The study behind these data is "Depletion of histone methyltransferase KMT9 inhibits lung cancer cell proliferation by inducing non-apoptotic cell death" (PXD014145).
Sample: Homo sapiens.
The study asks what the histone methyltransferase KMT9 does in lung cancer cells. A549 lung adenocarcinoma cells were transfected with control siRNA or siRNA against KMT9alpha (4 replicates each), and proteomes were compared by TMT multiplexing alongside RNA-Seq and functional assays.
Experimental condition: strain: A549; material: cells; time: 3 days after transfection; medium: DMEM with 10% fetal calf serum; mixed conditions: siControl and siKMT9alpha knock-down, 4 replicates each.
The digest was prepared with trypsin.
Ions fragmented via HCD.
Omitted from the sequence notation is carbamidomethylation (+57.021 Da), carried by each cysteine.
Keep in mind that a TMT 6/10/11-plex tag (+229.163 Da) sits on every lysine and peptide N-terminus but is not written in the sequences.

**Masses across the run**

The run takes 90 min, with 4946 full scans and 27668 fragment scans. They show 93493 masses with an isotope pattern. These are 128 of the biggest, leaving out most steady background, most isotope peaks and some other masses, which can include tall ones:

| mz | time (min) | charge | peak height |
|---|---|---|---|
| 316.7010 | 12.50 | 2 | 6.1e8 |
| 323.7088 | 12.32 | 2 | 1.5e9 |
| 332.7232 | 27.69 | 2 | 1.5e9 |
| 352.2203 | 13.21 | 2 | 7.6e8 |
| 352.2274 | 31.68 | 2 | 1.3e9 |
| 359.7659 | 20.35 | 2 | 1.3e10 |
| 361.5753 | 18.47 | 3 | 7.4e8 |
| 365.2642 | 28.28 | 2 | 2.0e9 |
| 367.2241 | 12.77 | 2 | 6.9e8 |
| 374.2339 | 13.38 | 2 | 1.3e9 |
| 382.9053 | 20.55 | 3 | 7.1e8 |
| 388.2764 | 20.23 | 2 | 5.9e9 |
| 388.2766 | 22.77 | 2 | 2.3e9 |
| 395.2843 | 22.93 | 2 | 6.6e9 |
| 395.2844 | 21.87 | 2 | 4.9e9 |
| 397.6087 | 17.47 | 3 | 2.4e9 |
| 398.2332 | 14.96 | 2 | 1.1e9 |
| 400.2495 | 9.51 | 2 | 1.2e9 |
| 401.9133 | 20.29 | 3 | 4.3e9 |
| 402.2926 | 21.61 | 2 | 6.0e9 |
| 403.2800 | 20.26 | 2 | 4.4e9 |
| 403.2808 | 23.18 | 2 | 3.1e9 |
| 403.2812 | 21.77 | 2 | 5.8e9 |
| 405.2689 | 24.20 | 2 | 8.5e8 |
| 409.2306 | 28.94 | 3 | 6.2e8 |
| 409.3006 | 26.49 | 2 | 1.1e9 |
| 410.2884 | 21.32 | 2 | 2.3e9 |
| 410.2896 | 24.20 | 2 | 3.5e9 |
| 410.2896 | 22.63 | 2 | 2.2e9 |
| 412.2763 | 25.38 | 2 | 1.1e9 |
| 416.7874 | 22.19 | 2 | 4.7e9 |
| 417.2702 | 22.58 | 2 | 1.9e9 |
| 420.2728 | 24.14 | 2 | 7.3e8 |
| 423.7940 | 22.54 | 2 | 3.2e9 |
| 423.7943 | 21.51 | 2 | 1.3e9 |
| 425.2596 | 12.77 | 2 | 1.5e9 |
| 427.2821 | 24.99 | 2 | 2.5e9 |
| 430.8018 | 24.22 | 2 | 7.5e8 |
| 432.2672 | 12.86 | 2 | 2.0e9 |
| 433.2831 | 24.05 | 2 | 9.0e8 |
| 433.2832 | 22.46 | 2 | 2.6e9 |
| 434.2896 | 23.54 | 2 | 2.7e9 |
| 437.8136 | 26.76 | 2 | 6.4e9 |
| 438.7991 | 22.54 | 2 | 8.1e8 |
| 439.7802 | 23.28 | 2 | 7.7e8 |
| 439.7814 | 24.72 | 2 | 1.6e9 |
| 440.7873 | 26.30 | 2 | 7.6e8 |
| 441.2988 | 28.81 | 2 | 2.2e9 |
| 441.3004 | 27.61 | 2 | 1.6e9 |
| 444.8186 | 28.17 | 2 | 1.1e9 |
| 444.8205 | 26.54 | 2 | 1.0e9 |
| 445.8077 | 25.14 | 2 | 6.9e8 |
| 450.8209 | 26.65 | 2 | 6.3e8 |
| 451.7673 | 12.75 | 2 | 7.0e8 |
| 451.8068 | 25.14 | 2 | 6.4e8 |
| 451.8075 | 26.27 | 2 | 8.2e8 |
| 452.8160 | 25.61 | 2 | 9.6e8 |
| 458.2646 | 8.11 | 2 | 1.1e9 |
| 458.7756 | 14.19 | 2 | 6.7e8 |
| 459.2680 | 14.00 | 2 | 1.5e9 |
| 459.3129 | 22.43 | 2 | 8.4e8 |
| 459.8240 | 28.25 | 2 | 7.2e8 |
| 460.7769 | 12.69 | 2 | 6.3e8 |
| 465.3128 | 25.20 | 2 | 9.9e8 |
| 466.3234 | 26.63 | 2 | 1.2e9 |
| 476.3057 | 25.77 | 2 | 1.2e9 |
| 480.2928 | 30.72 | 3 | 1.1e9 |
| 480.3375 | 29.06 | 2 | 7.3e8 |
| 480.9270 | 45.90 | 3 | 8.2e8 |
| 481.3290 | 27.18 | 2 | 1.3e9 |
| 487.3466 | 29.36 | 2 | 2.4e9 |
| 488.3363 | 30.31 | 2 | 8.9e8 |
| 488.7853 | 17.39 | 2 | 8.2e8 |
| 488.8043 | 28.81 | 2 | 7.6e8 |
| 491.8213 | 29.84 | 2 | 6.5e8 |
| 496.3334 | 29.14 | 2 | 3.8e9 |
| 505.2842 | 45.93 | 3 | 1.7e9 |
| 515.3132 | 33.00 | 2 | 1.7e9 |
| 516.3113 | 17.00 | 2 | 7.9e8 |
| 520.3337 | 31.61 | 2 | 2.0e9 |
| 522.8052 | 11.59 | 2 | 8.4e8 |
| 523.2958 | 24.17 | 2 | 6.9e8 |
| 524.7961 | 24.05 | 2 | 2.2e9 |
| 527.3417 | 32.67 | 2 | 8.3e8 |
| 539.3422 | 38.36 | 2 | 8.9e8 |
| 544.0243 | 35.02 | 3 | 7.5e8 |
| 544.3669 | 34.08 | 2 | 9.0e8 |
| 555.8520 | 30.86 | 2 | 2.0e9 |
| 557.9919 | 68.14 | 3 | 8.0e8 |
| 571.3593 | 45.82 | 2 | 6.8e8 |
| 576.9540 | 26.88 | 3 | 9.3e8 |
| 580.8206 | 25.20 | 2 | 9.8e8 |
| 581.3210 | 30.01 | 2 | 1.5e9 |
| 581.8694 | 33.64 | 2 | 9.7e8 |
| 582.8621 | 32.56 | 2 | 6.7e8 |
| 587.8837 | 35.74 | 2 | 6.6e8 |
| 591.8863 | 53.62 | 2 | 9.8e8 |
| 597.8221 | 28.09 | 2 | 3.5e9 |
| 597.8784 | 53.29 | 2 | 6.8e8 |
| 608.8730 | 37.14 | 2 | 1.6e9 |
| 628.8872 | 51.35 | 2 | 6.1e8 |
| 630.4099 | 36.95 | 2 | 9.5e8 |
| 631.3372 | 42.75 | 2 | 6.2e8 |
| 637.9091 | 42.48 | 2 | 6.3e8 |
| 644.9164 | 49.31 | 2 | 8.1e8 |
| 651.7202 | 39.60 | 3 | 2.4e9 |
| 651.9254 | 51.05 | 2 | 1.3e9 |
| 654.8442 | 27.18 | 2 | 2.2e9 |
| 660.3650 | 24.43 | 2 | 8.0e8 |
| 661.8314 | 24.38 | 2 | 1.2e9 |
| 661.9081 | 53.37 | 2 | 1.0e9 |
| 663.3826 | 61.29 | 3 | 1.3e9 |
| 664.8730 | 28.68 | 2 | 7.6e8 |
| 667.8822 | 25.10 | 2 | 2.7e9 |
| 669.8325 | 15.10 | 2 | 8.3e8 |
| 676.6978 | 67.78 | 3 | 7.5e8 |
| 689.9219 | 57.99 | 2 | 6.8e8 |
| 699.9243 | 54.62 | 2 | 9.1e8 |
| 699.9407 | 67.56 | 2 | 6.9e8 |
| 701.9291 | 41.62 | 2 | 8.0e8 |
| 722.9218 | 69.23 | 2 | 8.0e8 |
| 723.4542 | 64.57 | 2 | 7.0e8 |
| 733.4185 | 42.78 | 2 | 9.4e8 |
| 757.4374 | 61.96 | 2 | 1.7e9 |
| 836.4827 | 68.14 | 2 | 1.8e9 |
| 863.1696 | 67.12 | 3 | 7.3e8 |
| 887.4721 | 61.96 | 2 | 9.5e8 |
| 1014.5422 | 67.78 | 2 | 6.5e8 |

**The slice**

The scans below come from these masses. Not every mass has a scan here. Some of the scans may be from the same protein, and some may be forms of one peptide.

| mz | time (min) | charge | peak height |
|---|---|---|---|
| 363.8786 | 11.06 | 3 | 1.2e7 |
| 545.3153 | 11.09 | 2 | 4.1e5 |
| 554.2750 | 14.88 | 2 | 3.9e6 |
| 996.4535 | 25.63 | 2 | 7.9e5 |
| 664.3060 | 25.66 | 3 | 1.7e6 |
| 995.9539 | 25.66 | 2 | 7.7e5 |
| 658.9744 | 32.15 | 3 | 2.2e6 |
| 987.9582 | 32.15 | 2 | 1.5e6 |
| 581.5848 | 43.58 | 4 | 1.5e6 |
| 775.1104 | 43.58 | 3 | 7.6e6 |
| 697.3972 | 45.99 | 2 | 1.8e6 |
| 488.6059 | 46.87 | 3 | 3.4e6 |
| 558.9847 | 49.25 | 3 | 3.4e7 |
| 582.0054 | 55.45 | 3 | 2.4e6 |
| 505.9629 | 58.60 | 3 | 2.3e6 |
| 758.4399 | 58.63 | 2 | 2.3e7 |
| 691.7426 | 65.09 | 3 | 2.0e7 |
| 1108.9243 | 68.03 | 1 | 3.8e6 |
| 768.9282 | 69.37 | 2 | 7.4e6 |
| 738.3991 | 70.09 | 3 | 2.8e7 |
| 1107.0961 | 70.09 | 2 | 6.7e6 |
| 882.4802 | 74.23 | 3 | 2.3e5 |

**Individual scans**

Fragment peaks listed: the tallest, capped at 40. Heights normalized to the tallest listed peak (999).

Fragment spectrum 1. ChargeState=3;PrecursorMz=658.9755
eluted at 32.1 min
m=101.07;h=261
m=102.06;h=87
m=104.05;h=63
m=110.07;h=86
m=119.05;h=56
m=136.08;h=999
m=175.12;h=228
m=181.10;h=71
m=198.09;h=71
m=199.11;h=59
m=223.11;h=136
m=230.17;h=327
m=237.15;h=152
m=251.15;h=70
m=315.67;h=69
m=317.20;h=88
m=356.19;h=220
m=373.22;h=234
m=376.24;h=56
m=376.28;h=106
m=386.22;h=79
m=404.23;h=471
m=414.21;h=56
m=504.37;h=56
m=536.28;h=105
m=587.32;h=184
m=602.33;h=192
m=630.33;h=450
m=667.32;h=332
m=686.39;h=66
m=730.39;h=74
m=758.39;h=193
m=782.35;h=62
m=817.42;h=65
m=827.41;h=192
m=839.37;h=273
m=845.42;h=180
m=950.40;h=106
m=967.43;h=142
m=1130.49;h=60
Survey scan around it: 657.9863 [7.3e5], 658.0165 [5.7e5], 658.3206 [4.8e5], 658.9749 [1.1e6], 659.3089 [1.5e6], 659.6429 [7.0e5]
Marked peaks:
- 101.07: imm(Q)
- 102.06: imm(E)
- 104.05: imm(M)
- 136.08: imm(Y)
- 175.12: y1
- 181.10: internal PT-18
- 199.11: internal PT
- 230.17: whole tag
- 317.20: b1
- 356.19: y3-17
- 373.22: y3
- 376.24: a2
- 386.22: b2-18
- 404.23: b2
- 536.28: y4
- 602.33: a4
- 630.33: b4
- 667.32: y5
- 730.39: a5
- 758.39: b5
- 782.35: y6
- 817.42: a6
- 827.41: b6-18
- 839.37: y7
- 845.42: b6
- 950.40: y8-17
- 967.43: y8
- 1130.49: y9
Ranked matches:
  SSPEQSYQGDMYPTR [almost certain]

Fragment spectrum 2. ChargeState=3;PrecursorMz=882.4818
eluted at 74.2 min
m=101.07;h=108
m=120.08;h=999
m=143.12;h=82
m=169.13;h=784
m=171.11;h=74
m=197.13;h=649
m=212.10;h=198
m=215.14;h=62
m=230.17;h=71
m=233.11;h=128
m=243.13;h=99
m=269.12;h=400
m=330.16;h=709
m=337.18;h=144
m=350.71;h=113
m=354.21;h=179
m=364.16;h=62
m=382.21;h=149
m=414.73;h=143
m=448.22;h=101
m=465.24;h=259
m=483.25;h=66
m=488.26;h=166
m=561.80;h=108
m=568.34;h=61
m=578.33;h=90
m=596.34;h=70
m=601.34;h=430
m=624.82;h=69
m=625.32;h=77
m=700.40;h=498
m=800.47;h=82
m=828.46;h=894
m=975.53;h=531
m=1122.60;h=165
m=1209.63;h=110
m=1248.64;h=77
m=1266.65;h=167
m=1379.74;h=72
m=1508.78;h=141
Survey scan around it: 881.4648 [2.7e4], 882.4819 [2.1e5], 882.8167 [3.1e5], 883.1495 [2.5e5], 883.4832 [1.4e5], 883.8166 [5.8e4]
Marked peaks: -
Ranked matches: unassigned

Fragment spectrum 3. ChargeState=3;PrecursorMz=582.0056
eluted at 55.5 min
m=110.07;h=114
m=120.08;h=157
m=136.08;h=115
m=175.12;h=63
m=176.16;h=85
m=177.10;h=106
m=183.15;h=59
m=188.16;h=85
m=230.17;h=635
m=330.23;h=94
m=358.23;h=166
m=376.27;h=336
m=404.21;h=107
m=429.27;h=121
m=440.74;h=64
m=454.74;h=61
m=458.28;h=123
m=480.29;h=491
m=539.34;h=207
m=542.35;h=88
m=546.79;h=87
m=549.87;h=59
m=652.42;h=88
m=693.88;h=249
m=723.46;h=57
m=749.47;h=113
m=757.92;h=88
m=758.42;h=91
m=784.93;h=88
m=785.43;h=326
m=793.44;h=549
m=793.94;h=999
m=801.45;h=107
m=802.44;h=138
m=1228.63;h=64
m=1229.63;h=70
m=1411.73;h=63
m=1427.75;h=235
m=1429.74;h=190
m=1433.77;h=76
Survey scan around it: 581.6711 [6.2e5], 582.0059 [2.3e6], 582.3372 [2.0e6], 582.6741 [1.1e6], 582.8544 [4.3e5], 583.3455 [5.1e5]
Marked peaks: -
Ranked matches: no confident match

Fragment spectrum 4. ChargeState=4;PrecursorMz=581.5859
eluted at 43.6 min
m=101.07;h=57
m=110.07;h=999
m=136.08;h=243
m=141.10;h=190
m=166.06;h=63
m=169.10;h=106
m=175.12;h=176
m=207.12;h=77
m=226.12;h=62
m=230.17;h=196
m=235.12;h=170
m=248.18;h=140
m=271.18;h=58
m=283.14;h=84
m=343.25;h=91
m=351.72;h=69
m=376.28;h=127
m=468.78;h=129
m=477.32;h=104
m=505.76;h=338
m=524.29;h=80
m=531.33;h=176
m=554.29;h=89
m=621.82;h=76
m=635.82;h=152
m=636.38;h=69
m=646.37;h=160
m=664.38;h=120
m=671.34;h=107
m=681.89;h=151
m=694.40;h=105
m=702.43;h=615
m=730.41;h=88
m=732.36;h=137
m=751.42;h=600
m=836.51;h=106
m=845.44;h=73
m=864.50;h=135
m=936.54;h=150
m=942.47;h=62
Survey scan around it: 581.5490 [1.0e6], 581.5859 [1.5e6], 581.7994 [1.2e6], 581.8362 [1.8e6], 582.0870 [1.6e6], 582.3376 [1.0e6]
Marked peaks:
- 101.07: imm(Q)
- 110.07: imm(H)
- 136.08: imm(Y)
- 141.10: internal PA-28
- 169.10: internal PA
- 207.12: internal PH-28
- 226.12: internal QP
- 230.17: whole tag
- 235.12: internal PH
- 283.14: internal PAGG
- 343.25: b1
- 351.72: y4^2+
- 376.28: y1
- 468.78: y6^2+
- 477.32: y2
- 524.29: internal PAGGIQ
- 531.33: b3
- 646.37: y10^2+
- 681.89: y11^2+
- 694.40: b4
- 702.43: y4
- 730.41: y12^2+
- 751.42: b5
- 836.51: a6
- 864.50: b6
- 936.54: y6
Ranked matches:
  ISTYGLPAGGIQPHPQTK [almost certain]

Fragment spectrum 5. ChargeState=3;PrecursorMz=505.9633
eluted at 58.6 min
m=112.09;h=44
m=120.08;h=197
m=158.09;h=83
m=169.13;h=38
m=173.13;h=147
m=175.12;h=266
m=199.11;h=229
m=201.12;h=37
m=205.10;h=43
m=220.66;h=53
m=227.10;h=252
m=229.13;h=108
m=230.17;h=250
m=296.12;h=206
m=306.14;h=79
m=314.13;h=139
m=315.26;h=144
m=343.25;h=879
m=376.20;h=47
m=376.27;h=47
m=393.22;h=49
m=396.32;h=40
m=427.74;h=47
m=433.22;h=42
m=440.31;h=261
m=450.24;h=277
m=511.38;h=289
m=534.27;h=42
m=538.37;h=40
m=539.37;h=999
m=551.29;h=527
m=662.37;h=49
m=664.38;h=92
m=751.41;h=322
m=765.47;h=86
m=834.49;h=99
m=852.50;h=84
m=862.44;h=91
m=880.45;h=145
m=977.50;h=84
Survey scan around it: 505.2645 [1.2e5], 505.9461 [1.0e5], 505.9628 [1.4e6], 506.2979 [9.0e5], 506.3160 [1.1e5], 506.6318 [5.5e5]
Marked peaks:
- 112.09: imm(R-17)
- 120.08: imm(F)
- 158.09: y1-17
- 173.13: internal SI-28
- 175.12: y1
- 199.11: internal PE-28
- 201.12: internal SI
- 205.10: internal GF
- 227.10: internal PE
- 229.13: y2-17
- 230.17: whole tag
- 296.12: internal PES-18
- 306.14: internal TGF
- 314.13: internal PES
- 315.26: a1
- 343.25: b1
- 376.20: y3-17
- 393.22: y3
- 433.22: y4-17
- 440.31: b2
- 450.24: y4
- 511.38: a3
- 534.27: y5-17
- 539.37: b3
- 551.29: y5
- 664.38: y6
- 751.41: y7
- 765.47: b5
- 834.49: b6-18
- 852.50: b6
- 862.44: y8-18
- 880.45: y8
- 977.50: y9
Ranked matches:
  LPVPESITGFAR [almost certain]

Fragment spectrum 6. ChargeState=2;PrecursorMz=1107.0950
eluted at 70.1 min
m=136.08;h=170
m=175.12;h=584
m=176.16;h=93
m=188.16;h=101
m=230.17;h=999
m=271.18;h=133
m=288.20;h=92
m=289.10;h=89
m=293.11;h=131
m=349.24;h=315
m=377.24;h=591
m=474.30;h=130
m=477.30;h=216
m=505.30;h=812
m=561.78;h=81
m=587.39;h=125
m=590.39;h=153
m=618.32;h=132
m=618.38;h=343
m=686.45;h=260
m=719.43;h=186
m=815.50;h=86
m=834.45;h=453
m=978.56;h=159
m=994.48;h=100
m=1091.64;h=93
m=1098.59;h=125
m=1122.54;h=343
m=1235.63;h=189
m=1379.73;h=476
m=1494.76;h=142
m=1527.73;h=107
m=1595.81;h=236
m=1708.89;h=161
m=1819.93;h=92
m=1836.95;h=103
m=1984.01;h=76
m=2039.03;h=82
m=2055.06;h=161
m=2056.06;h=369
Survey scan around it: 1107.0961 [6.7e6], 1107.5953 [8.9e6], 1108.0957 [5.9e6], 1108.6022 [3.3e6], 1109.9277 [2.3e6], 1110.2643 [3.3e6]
Marked peaks:
- 136.08: imm(Y)
- 175.12: y1
- 230.17: whole tag
- 271.18: y2-17
- 288.20: y2
- 289.10: internal CQ
- 293.11: internal YE
- 349.24: a1
- 377.24: b1
- 474.30: y4
- 477.30: a2
- 505.30: b2
- 587.39: y5
- 590.39: a3
- 618.38: b3
- 686.45: y6
- 719.43: b4
- 815.50: y7
- 834.45: b5
- 978.56: y8
- 994.48: b6
- 1091.64: y9
- 1098.59: precursor-17^2+
- 1122.54: b7
- 1235.63: b8
- 1379.73: y11
- 1494.76: y12
- 1527.73: b10
- 1595.81: y13
- 1708.89: y14
- 1819.93: y15-17
- 1836.95: y15
Ranked matches:
  FQLTDCQIYEVLSVIR [almost certain]

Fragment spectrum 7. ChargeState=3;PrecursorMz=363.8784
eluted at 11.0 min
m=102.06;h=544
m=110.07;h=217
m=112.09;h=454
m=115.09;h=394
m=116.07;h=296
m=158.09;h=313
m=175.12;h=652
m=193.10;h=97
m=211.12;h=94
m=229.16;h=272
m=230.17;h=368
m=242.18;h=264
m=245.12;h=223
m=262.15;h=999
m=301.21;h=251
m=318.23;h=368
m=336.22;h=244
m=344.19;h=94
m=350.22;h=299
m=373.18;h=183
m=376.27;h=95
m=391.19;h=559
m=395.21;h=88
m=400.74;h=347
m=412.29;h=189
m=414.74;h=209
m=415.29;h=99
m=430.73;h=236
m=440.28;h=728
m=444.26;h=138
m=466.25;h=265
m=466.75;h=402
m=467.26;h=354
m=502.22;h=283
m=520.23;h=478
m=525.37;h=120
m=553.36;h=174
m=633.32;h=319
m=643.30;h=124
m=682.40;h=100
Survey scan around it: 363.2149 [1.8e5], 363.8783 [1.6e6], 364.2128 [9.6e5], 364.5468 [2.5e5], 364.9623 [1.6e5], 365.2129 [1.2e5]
Marked peaks:
- 102.06: imm(E)
- 112.09: imm(R-17)
- 158.09: y1-17
- 175.12: y1
- 229.16: b2^2+
- 230.17: whole tag
- 245.12: y2-17
- 262.15: y2
- 301.21: b1
- 350.22: b4^2+
- 373.18: y3-18
- 391.19: y3
- 395.21: y6^2+
- 414.74: b5^2+
- 440.28: b2-17
- 502.22: y4-18
- 520.23: y4
- 553.36: b3-17
- 633.32: y5
- 682.40: b4-17
Ranked matches:
  ARLEESR [almost certain]

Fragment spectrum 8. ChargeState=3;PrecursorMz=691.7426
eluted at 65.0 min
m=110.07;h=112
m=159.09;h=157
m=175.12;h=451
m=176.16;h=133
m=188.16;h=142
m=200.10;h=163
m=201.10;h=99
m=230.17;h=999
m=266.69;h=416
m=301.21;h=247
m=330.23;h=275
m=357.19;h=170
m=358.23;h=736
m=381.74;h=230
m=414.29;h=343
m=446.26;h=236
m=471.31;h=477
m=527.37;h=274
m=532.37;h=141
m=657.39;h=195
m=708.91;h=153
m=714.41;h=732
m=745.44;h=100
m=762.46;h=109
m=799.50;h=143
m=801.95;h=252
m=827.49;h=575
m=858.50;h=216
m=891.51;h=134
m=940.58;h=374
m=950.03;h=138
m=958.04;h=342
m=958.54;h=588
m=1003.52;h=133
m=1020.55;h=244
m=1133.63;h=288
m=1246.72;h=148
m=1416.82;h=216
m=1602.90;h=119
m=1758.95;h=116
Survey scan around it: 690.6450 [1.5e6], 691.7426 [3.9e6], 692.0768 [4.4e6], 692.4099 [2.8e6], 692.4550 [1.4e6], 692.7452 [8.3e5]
Marked peaks:
- 159.09: imm(W)
- 175.12: y1
- 230.17: whole tag
- 266.69: y2^2+
- 330.23: a1
- 357.19: internal LWG
- 358.23: b1
- 381.74: y4^2+
- 446.26: y5^2+
- 471.31: b2
- 532.37: y2
- 657.39: b3
- 708.91: y10^2+
- 714.41: b4
- 745.44: y4-17
- 762.46: y4
- 799.50: a5
- 801.95: y11^2+
- 827.49: b5
- 858.50: y12^2+
- 891.51: y5
- 940.58: b6
- 1003.52: y6-17
- 1020.55: y6
- 1133.63: y7
- 1246.72: y8
- 1416.82: y10
- 1602.90: y11
Ranked matches:
  QLWGLLIEETEKR [almost certain]

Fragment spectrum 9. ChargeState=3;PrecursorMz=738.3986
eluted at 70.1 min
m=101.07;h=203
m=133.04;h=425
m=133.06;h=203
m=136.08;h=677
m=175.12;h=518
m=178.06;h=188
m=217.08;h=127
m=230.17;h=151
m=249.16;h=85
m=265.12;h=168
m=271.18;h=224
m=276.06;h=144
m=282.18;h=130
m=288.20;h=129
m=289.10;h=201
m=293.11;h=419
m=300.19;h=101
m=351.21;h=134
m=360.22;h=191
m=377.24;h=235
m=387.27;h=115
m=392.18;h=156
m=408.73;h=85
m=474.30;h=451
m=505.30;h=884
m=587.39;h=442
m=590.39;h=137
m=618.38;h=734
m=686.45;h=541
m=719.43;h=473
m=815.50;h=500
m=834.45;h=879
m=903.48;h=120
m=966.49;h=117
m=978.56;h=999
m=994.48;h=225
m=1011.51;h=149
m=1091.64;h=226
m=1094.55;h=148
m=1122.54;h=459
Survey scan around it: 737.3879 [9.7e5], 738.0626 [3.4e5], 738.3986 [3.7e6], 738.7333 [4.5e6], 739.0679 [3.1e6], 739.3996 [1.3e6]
Same neutral mass as scan 6, in a different charge state and at about the same time. The peaks in common include that scan's y1, y2, y4, y5, y6, y7, y8 and y9.
Marked peaks:
- 101.07: imm(Q)
- 133.04: imm(C(cam))
- 136.08: imm(Y)
- 175.12: y1
- 217.08: internal TD
- 230.17: whole tag
- 265.12: internal YE-28
- 271.18: y2-17
- 276.06: internal DC
- 282.18: internal VLS-18
- 288.20: y2
- 289.10: internal CQ
- 293.11: internal YE
- 300.19: internal VLS
- 377.24: b1
- 387.27: y3
- 392.18: internal YEV
- 474.30: y4
- 505.30: b2
- 587.39: y5
- 590.39: a3
- 618.38: b3
- 686.45: y6
- 719.43: b4
- 815.50: y7
- 834.45: b5
- 966.49: a6
- 978.56: y8
- 994.48: b6
- 1091.64: y9
- 1094.55: a7
- 1122.54: b7
Ranked matches:
  FQLTDCQIYEVLSVIR [almost certain]

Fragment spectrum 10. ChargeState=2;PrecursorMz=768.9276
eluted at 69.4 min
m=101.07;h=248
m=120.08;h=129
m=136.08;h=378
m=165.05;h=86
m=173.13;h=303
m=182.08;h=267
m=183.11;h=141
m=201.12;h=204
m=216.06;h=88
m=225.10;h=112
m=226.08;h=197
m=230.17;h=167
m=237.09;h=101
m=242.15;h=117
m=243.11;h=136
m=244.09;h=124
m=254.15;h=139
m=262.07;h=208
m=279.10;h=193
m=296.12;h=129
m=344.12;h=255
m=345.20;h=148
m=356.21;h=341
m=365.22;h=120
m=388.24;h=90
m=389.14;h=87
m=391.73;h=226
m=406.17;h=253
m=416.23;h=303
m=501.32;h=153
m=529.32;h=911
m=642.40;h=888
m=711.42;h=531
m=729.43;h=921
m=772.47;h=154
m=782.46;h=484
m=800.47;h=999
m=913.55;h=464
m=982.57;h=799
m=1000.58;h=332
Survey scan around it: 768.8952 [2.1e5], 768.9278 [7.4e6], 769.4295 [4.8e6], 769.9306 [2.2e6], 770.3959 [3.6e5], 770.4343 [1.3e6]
Marked peaks:
- 101.07: imm(Q)
- 136.08: imm(Y)
- 173.13: internal LS-28
- 182.08: y1
- 183.11: internal LS-18
- 201.12: internal LS
- 230.17: whole tag
- 242.15: internal IQ
- 243.11: internal QN
- 279.10: y2-17
- 296.12: y2
- 345.20: b1
- 388.24: a2
- 406.17: y3-18
- 416.23: b2
- 501.32: a3
- 529.32: b3
- 642.40: b4
- 711.42: b5-18
- 729.43: b5
- 772.47: a6
- 782.46: b6-18
- 800.47: b6
- 913.55: b7
- 982.57: b8-18
- 1000.58: b8
Ranked matches:
  DALLSALSIQNY [almost certain]

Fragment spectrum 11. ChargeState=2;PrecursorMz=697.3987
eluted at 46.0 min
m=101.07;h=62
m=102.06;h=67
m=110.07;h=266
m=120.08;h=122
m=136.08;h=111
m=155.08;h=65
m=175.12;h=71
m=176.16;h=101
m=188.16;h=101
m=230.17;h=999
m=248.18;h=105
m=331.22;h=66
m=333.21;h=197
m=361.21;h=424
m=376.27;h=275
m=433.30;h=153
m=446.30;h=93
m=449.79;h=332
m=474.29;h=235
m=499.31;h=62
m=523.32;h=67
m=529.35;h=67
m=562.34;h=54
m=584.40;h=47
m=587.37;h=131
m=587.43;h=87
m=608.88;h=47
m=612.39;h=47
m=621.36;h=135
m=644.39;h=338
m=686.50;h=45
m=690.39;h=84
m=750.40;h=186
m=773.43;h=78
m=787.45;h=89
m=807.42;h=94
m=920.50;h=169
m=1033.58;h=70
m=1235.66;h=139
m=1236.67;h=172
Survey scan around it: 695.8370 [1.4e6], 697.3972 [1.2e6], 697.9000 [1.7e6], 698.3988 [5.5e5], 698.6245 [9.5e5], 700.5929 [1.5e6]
Marked peaks:
- 102.06: imm(E)
- 120.08: imm(F)
- 155.08: internal GP
- 230.17: whole tag
- 333.21: a1
- 361.21: b1
- 376.27: y1
- 446.30: a2
- 474.29: b2
- 587.37: y3
- 621.36: b3
- 644.39: y4
- 750.40: b4
- 773.43: y5
- 807.42: b5
- 920.50: y6
- 1033.58: y7
Ranked matches:
  MIFEGPNK [almost certain]

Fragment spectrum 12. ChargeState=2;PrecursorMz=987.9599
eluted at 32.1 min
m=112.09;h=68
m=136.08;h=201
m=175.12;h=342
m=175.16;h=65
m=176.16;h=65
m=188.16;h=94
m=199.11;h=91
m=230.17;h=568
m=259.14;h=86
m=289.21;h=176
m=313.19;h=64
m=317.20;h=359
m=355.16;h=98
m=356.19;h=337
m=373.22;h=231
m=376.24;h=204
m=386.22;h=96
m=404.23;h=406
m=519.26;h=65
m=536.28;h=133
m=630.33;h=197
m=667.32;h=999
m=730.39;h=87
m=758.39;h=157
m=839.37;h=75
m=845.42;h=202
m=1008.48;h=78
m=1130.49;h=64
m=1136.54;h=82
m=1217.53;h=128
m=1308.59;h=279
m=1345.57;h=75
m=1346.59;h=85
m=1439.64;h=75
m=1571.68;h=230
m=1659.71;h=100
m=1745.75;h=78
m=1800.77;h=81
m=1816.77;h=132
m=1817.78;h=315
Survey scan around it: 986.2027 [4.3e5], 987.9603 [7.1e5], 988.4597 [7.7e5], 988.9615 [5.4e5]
Same neutral mass as scan 1, at another charge and at about the same time. The peaks in common include that scan's b5, b6, y1, y3, y4, y5, y7 and y9.
Marked peaks:
- 112.09: imm(R-17)
- 136.08: imm(Y)
- 175.12: y1
- 199.11: internal PT
- 230.17: whole tag
- 259.14: y2-17
- 289.21: a1
- 317.20: b1
- 355.16: internal PEQ
- 356.19: y3-17
- 373.22: y3
- 376.24: a2
- 386.22: b2-18
- 404.23: b2
- 519.26: y4-17
- 536.28: y4
- 630.33: b4
- 667.32: y5
- 730.39: a5
- 758.39: b5
- 839.37: y7
- 845.42: b6
- 1008.48: b7
- 1130.49: y9
- 1136.54: b8
- 1217.53: y10
- 1308.59: b10
- 1345.57: y11
- 1439.64: b11
- 1571.68: y13
Ranked matches:
  SSPEQSYQGDMYPTR [almost certain]

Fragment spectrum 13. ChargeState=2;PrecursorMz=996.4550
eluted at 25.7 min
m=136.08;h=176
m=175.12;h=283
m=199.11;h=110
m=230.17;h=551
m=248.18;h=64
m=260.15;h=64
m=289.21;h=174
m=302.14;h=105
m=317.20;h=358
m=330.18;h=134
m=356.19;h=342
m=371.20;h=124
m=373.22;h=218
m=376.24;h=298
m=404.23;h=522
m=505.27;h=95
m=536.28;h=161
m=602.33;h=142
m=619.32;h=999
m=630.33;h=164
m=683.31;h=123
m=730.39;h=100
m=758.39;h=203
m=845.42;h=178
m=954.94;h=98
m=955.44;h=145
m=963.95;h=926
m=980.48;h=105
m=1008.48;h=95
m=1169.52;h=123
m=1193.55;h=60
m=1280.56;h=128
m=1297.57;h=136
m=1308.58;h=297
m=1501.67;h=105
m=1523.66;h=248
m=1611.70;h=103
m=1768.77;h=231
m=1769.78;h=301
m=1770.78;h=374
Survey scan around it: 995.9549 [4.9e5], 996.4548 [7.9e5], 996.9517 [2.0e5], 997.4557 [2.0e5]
Marked peaks:
- 136.08: imm(Y)
- 175.12: y1
- 230.17: whole tag
- 289.21: a1
- 317.20: b1
- 356.19: y3-17
- 373.22: y3
- 376.24: a2
- 404.23: b2
- 536.28: y4
- 602.33: a4
- 619.32: y5-64
- 630.33: b4
- 683.31: y5
- 730.39: a5
- 758.39: b5
- 845.42: b6
- 963.95: precursor-64^2+
- 980.48: a7
- 1008.48: b7
- 1169.52: y10-64
- 1193.55: b9
- 1297.57: y11-64
- 1308.58: b10
- 1523.66: y13-64
Ranked matches:
  SSPEQSYQGDM(ox)YPTR via the M+1 peak [almost certain]

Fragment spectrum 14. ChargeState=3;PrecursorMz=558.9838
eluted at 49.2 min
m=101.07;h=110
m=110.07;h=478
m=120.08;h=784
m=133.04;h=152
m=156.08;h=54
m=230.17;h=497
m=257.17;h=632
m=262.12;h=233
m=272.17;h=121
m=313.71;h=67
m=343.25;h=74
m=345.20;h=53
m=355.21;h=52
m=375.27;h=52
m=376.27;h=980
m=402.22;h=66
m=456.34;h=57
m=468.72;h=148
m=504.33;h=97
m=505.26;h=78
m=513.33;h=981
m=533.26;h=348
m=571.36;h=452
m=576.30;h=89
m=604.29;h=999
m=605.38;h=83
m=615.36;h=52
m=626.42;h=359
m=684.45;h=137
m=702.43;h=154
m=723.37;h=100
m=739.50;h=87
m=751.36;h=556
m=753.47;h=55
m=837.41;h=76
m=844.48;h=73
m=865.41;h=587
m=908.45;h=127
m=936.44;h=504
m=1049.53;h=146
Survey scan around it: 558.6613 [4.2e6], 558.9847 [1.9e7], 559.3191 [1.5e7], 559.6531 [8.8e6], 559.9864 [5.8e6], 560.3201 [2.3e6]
Marked peaks:
- 110.07: imm(H)
- 120.08: imm(F)
- 230.17: whole tag
- 257.17: y2^2+
- 262.12: internal FN
- 313.71: y3^2+
- 345.20: b1
- 376.27: y1
- 402.22: b2
- 505.26: a3
- 513.33: y2
- 533.26: b3
- 576.30: a4
- 604.29: b4
- 626.42: y3
- 723.37: a5
- 739.50: y4
- 751.36: b5
- 837.41: a6
- 865.41: b6
- 908.45: a7
- 936.44: b7
- 1049.53: b8
Ranked matches:
  DGMAFNALIHK [almost certain]

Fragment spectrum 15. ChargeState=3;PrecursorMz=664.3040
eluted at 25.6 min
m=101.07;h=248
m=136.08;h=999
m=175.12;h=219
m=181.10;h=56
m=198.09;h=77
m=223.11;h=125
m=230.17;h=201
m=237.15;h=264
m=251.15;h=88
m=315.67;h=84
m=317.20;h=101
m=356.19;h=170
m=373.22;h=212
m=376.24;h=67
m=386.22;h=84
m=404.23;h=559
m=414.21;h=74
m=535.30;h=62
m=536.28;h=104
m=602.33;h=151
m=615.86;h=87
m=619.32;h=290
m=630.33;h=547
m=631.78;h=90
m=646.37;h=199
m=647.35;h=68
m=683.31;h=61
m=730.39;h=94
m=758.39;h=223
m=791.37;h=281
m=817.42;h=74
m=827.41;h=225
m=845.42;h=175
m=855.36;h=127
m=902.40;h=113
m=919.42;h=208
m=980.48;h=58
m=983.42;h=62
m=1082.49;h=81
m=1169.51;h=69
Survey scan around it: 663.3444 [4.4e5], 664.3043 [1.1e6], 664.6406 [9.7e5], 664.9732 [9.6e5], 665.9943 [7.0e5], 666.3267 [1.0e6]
Against scan 12, this peptide measures about 15.98 Da heavier. Shared peaks include that scan's b1, b2, b4, b5, b6, y1, y3 and y4. Shifted by that mass: scan 12's y5 to 683.31, y7 to 855.36.
Marked peaks:
- 101.07: imm(Q)
- 136.08: imm(Y)
- 175.12: y1
- 230.17: whole tag
- 317.20: b1
- 356.19: y3-17
- 373.22: y3
- 376.24: a2
- 386.22: b2-18
- 404.23: b2
- 536.28: y4
- 602.33: a4
- 619.32: y5-64
- 630.33: b4
- 683.31: y5
- 730.39: a5
- 758.39: b5
- 791.37: y7-64
- 817.42: a6
- 827.41: b6-18
- 845.42: b6
- 855.36: y7
- 919.42: y8-64
- 983.42: y8
- 1082.49: y9-64
- 1169.51: y10-64
Ranked matches:
  SSPEQSYQGDM(ox)YPTR [almost certain]

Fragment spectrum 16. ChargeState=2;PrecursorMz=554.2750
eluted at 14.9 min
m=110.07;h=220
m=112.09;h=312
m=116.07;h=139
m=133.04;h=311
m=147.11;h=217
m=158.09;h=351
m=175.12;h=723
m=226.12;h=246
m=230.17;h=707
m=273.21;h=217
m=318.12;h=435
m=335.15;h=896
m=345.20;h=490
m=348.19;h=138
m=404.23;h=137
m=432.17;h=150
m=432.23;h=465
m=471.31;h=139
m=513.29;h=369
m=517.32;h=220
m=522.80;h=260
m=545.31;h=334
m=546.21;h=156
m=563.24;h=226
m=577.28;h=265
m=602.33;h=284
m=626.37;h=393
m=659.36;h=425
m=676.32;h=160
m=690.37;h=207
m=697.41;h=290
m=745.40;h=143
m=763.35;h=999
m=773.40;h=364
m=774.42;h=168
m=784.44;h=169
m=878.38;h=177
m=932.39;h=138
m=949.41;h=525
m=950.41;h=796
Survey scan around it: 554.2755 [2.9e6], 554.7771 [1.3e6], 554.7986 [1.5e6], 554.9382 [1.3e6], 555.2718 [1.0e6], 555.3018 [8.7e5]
Marked peaks:
- 112.09: imm(R-17)
- 133.04: imm(C(cam))
- 158.09: y1-17
- 175.12: y1
- 230.17: whole tag
- 318.12: y2-17
- 335.15: y2
- 345.20: b1
- 404.23: a2
- 432.17: y3-17
- 432.23: b2
- 517.32: a3
- 545.31: b3
- 546.21: y5-17
- 563.24: y5
- 602.33: b4
- 659.36: b5
- 676.32: y6
- 745.40: a6
- 763.35: y7
- 773.40: b6
Ranked matches:
  DSLGGNCR [almost certain]

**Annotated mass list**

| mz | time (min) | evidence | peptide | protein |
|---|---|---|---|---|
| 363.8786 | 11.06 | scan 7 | ARLEESR | SPTBN1 (or a close relative) |
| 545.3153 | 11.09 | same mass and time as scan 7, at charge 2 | ARLEESR | SPTBN1 (or a close relative) |
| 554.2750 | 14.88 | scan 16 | DSLGGNCR | KIF5B (or a close relative) |
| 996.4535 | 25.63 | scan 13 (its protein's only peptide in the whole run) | SSPEQSYQGDM(ox)YPTR via the M+1 peak | GPRC5C (rests on one peptide) |
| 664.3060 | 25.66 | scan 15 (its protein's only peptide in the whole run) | SSPEQSYQGDM(ox)YPTR | GPRC5C (rests on one peptide) |
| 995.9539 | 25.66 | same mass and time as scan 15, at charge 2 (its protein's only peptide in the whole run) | SSPEQSYQGDM(ox)YPTR | GPRC5C (rests on one peptide) |
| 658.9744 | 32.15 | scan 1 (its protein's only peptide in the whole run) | SSPEQSYQGDMYPTR | GPRC5C (rests on one peptide) |
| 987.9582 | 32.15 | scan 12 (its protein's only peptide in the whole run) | SSPEQSYQGDMYPTR | GPRC5C (rests on one peptide) |
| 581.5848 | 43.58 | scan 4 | ISTYGLPAGGIQPHPQTK | CD2AP |
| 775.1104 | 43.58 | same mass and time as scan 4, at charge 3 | ISTYGLPAGGIQPHPQTK | CD2AP |
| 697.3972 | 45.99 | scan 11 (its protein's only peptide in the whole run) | MIFEGPNK | PCF11 (rests on one peptide) |
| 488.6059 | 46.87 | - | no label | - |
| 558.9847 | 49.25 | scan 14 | DGMAFNALIHK | SPTBN1 |
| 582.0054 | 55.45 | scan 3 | no label | - |
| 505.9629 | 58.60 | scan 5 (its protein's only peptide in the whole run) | LPVPESITGFAR | CISD2 (rests on one peptide) |
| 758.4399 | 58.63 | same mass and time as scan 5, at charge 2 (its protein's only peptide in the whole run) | LPVPESITGFAR | CISD2 (rests on one peptide) |
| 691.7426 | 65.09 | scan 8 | QLWGLLIEETEKR | SPTBN1 |
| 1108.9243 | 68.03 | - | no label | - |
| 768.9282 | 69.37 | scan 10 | DALLSALSIQNY | SPTBN1 |
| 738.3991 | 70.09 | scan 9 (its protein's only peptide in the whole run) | FQLTDCQIYEVLSVIR | DPYSL2 (rests on one peptide) |
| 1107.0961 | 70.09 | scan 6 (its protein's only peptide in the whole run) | FQLTDCQIYEVLSVIR | DPYSL2 (rests on one peptide) |
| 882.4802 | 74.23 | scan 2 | no label | - |

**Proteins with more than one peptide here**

- Scans 7, 8, 10 and 14: 4 peptides of Spectrin beta chain, non-erythrocytic 1 (SPTBN1, Q01082). These scans cover residues 204-214, 632-638, 949-960 and 1572-1584 of its 2364 residues. 1 of the peptides could also come from a close relative.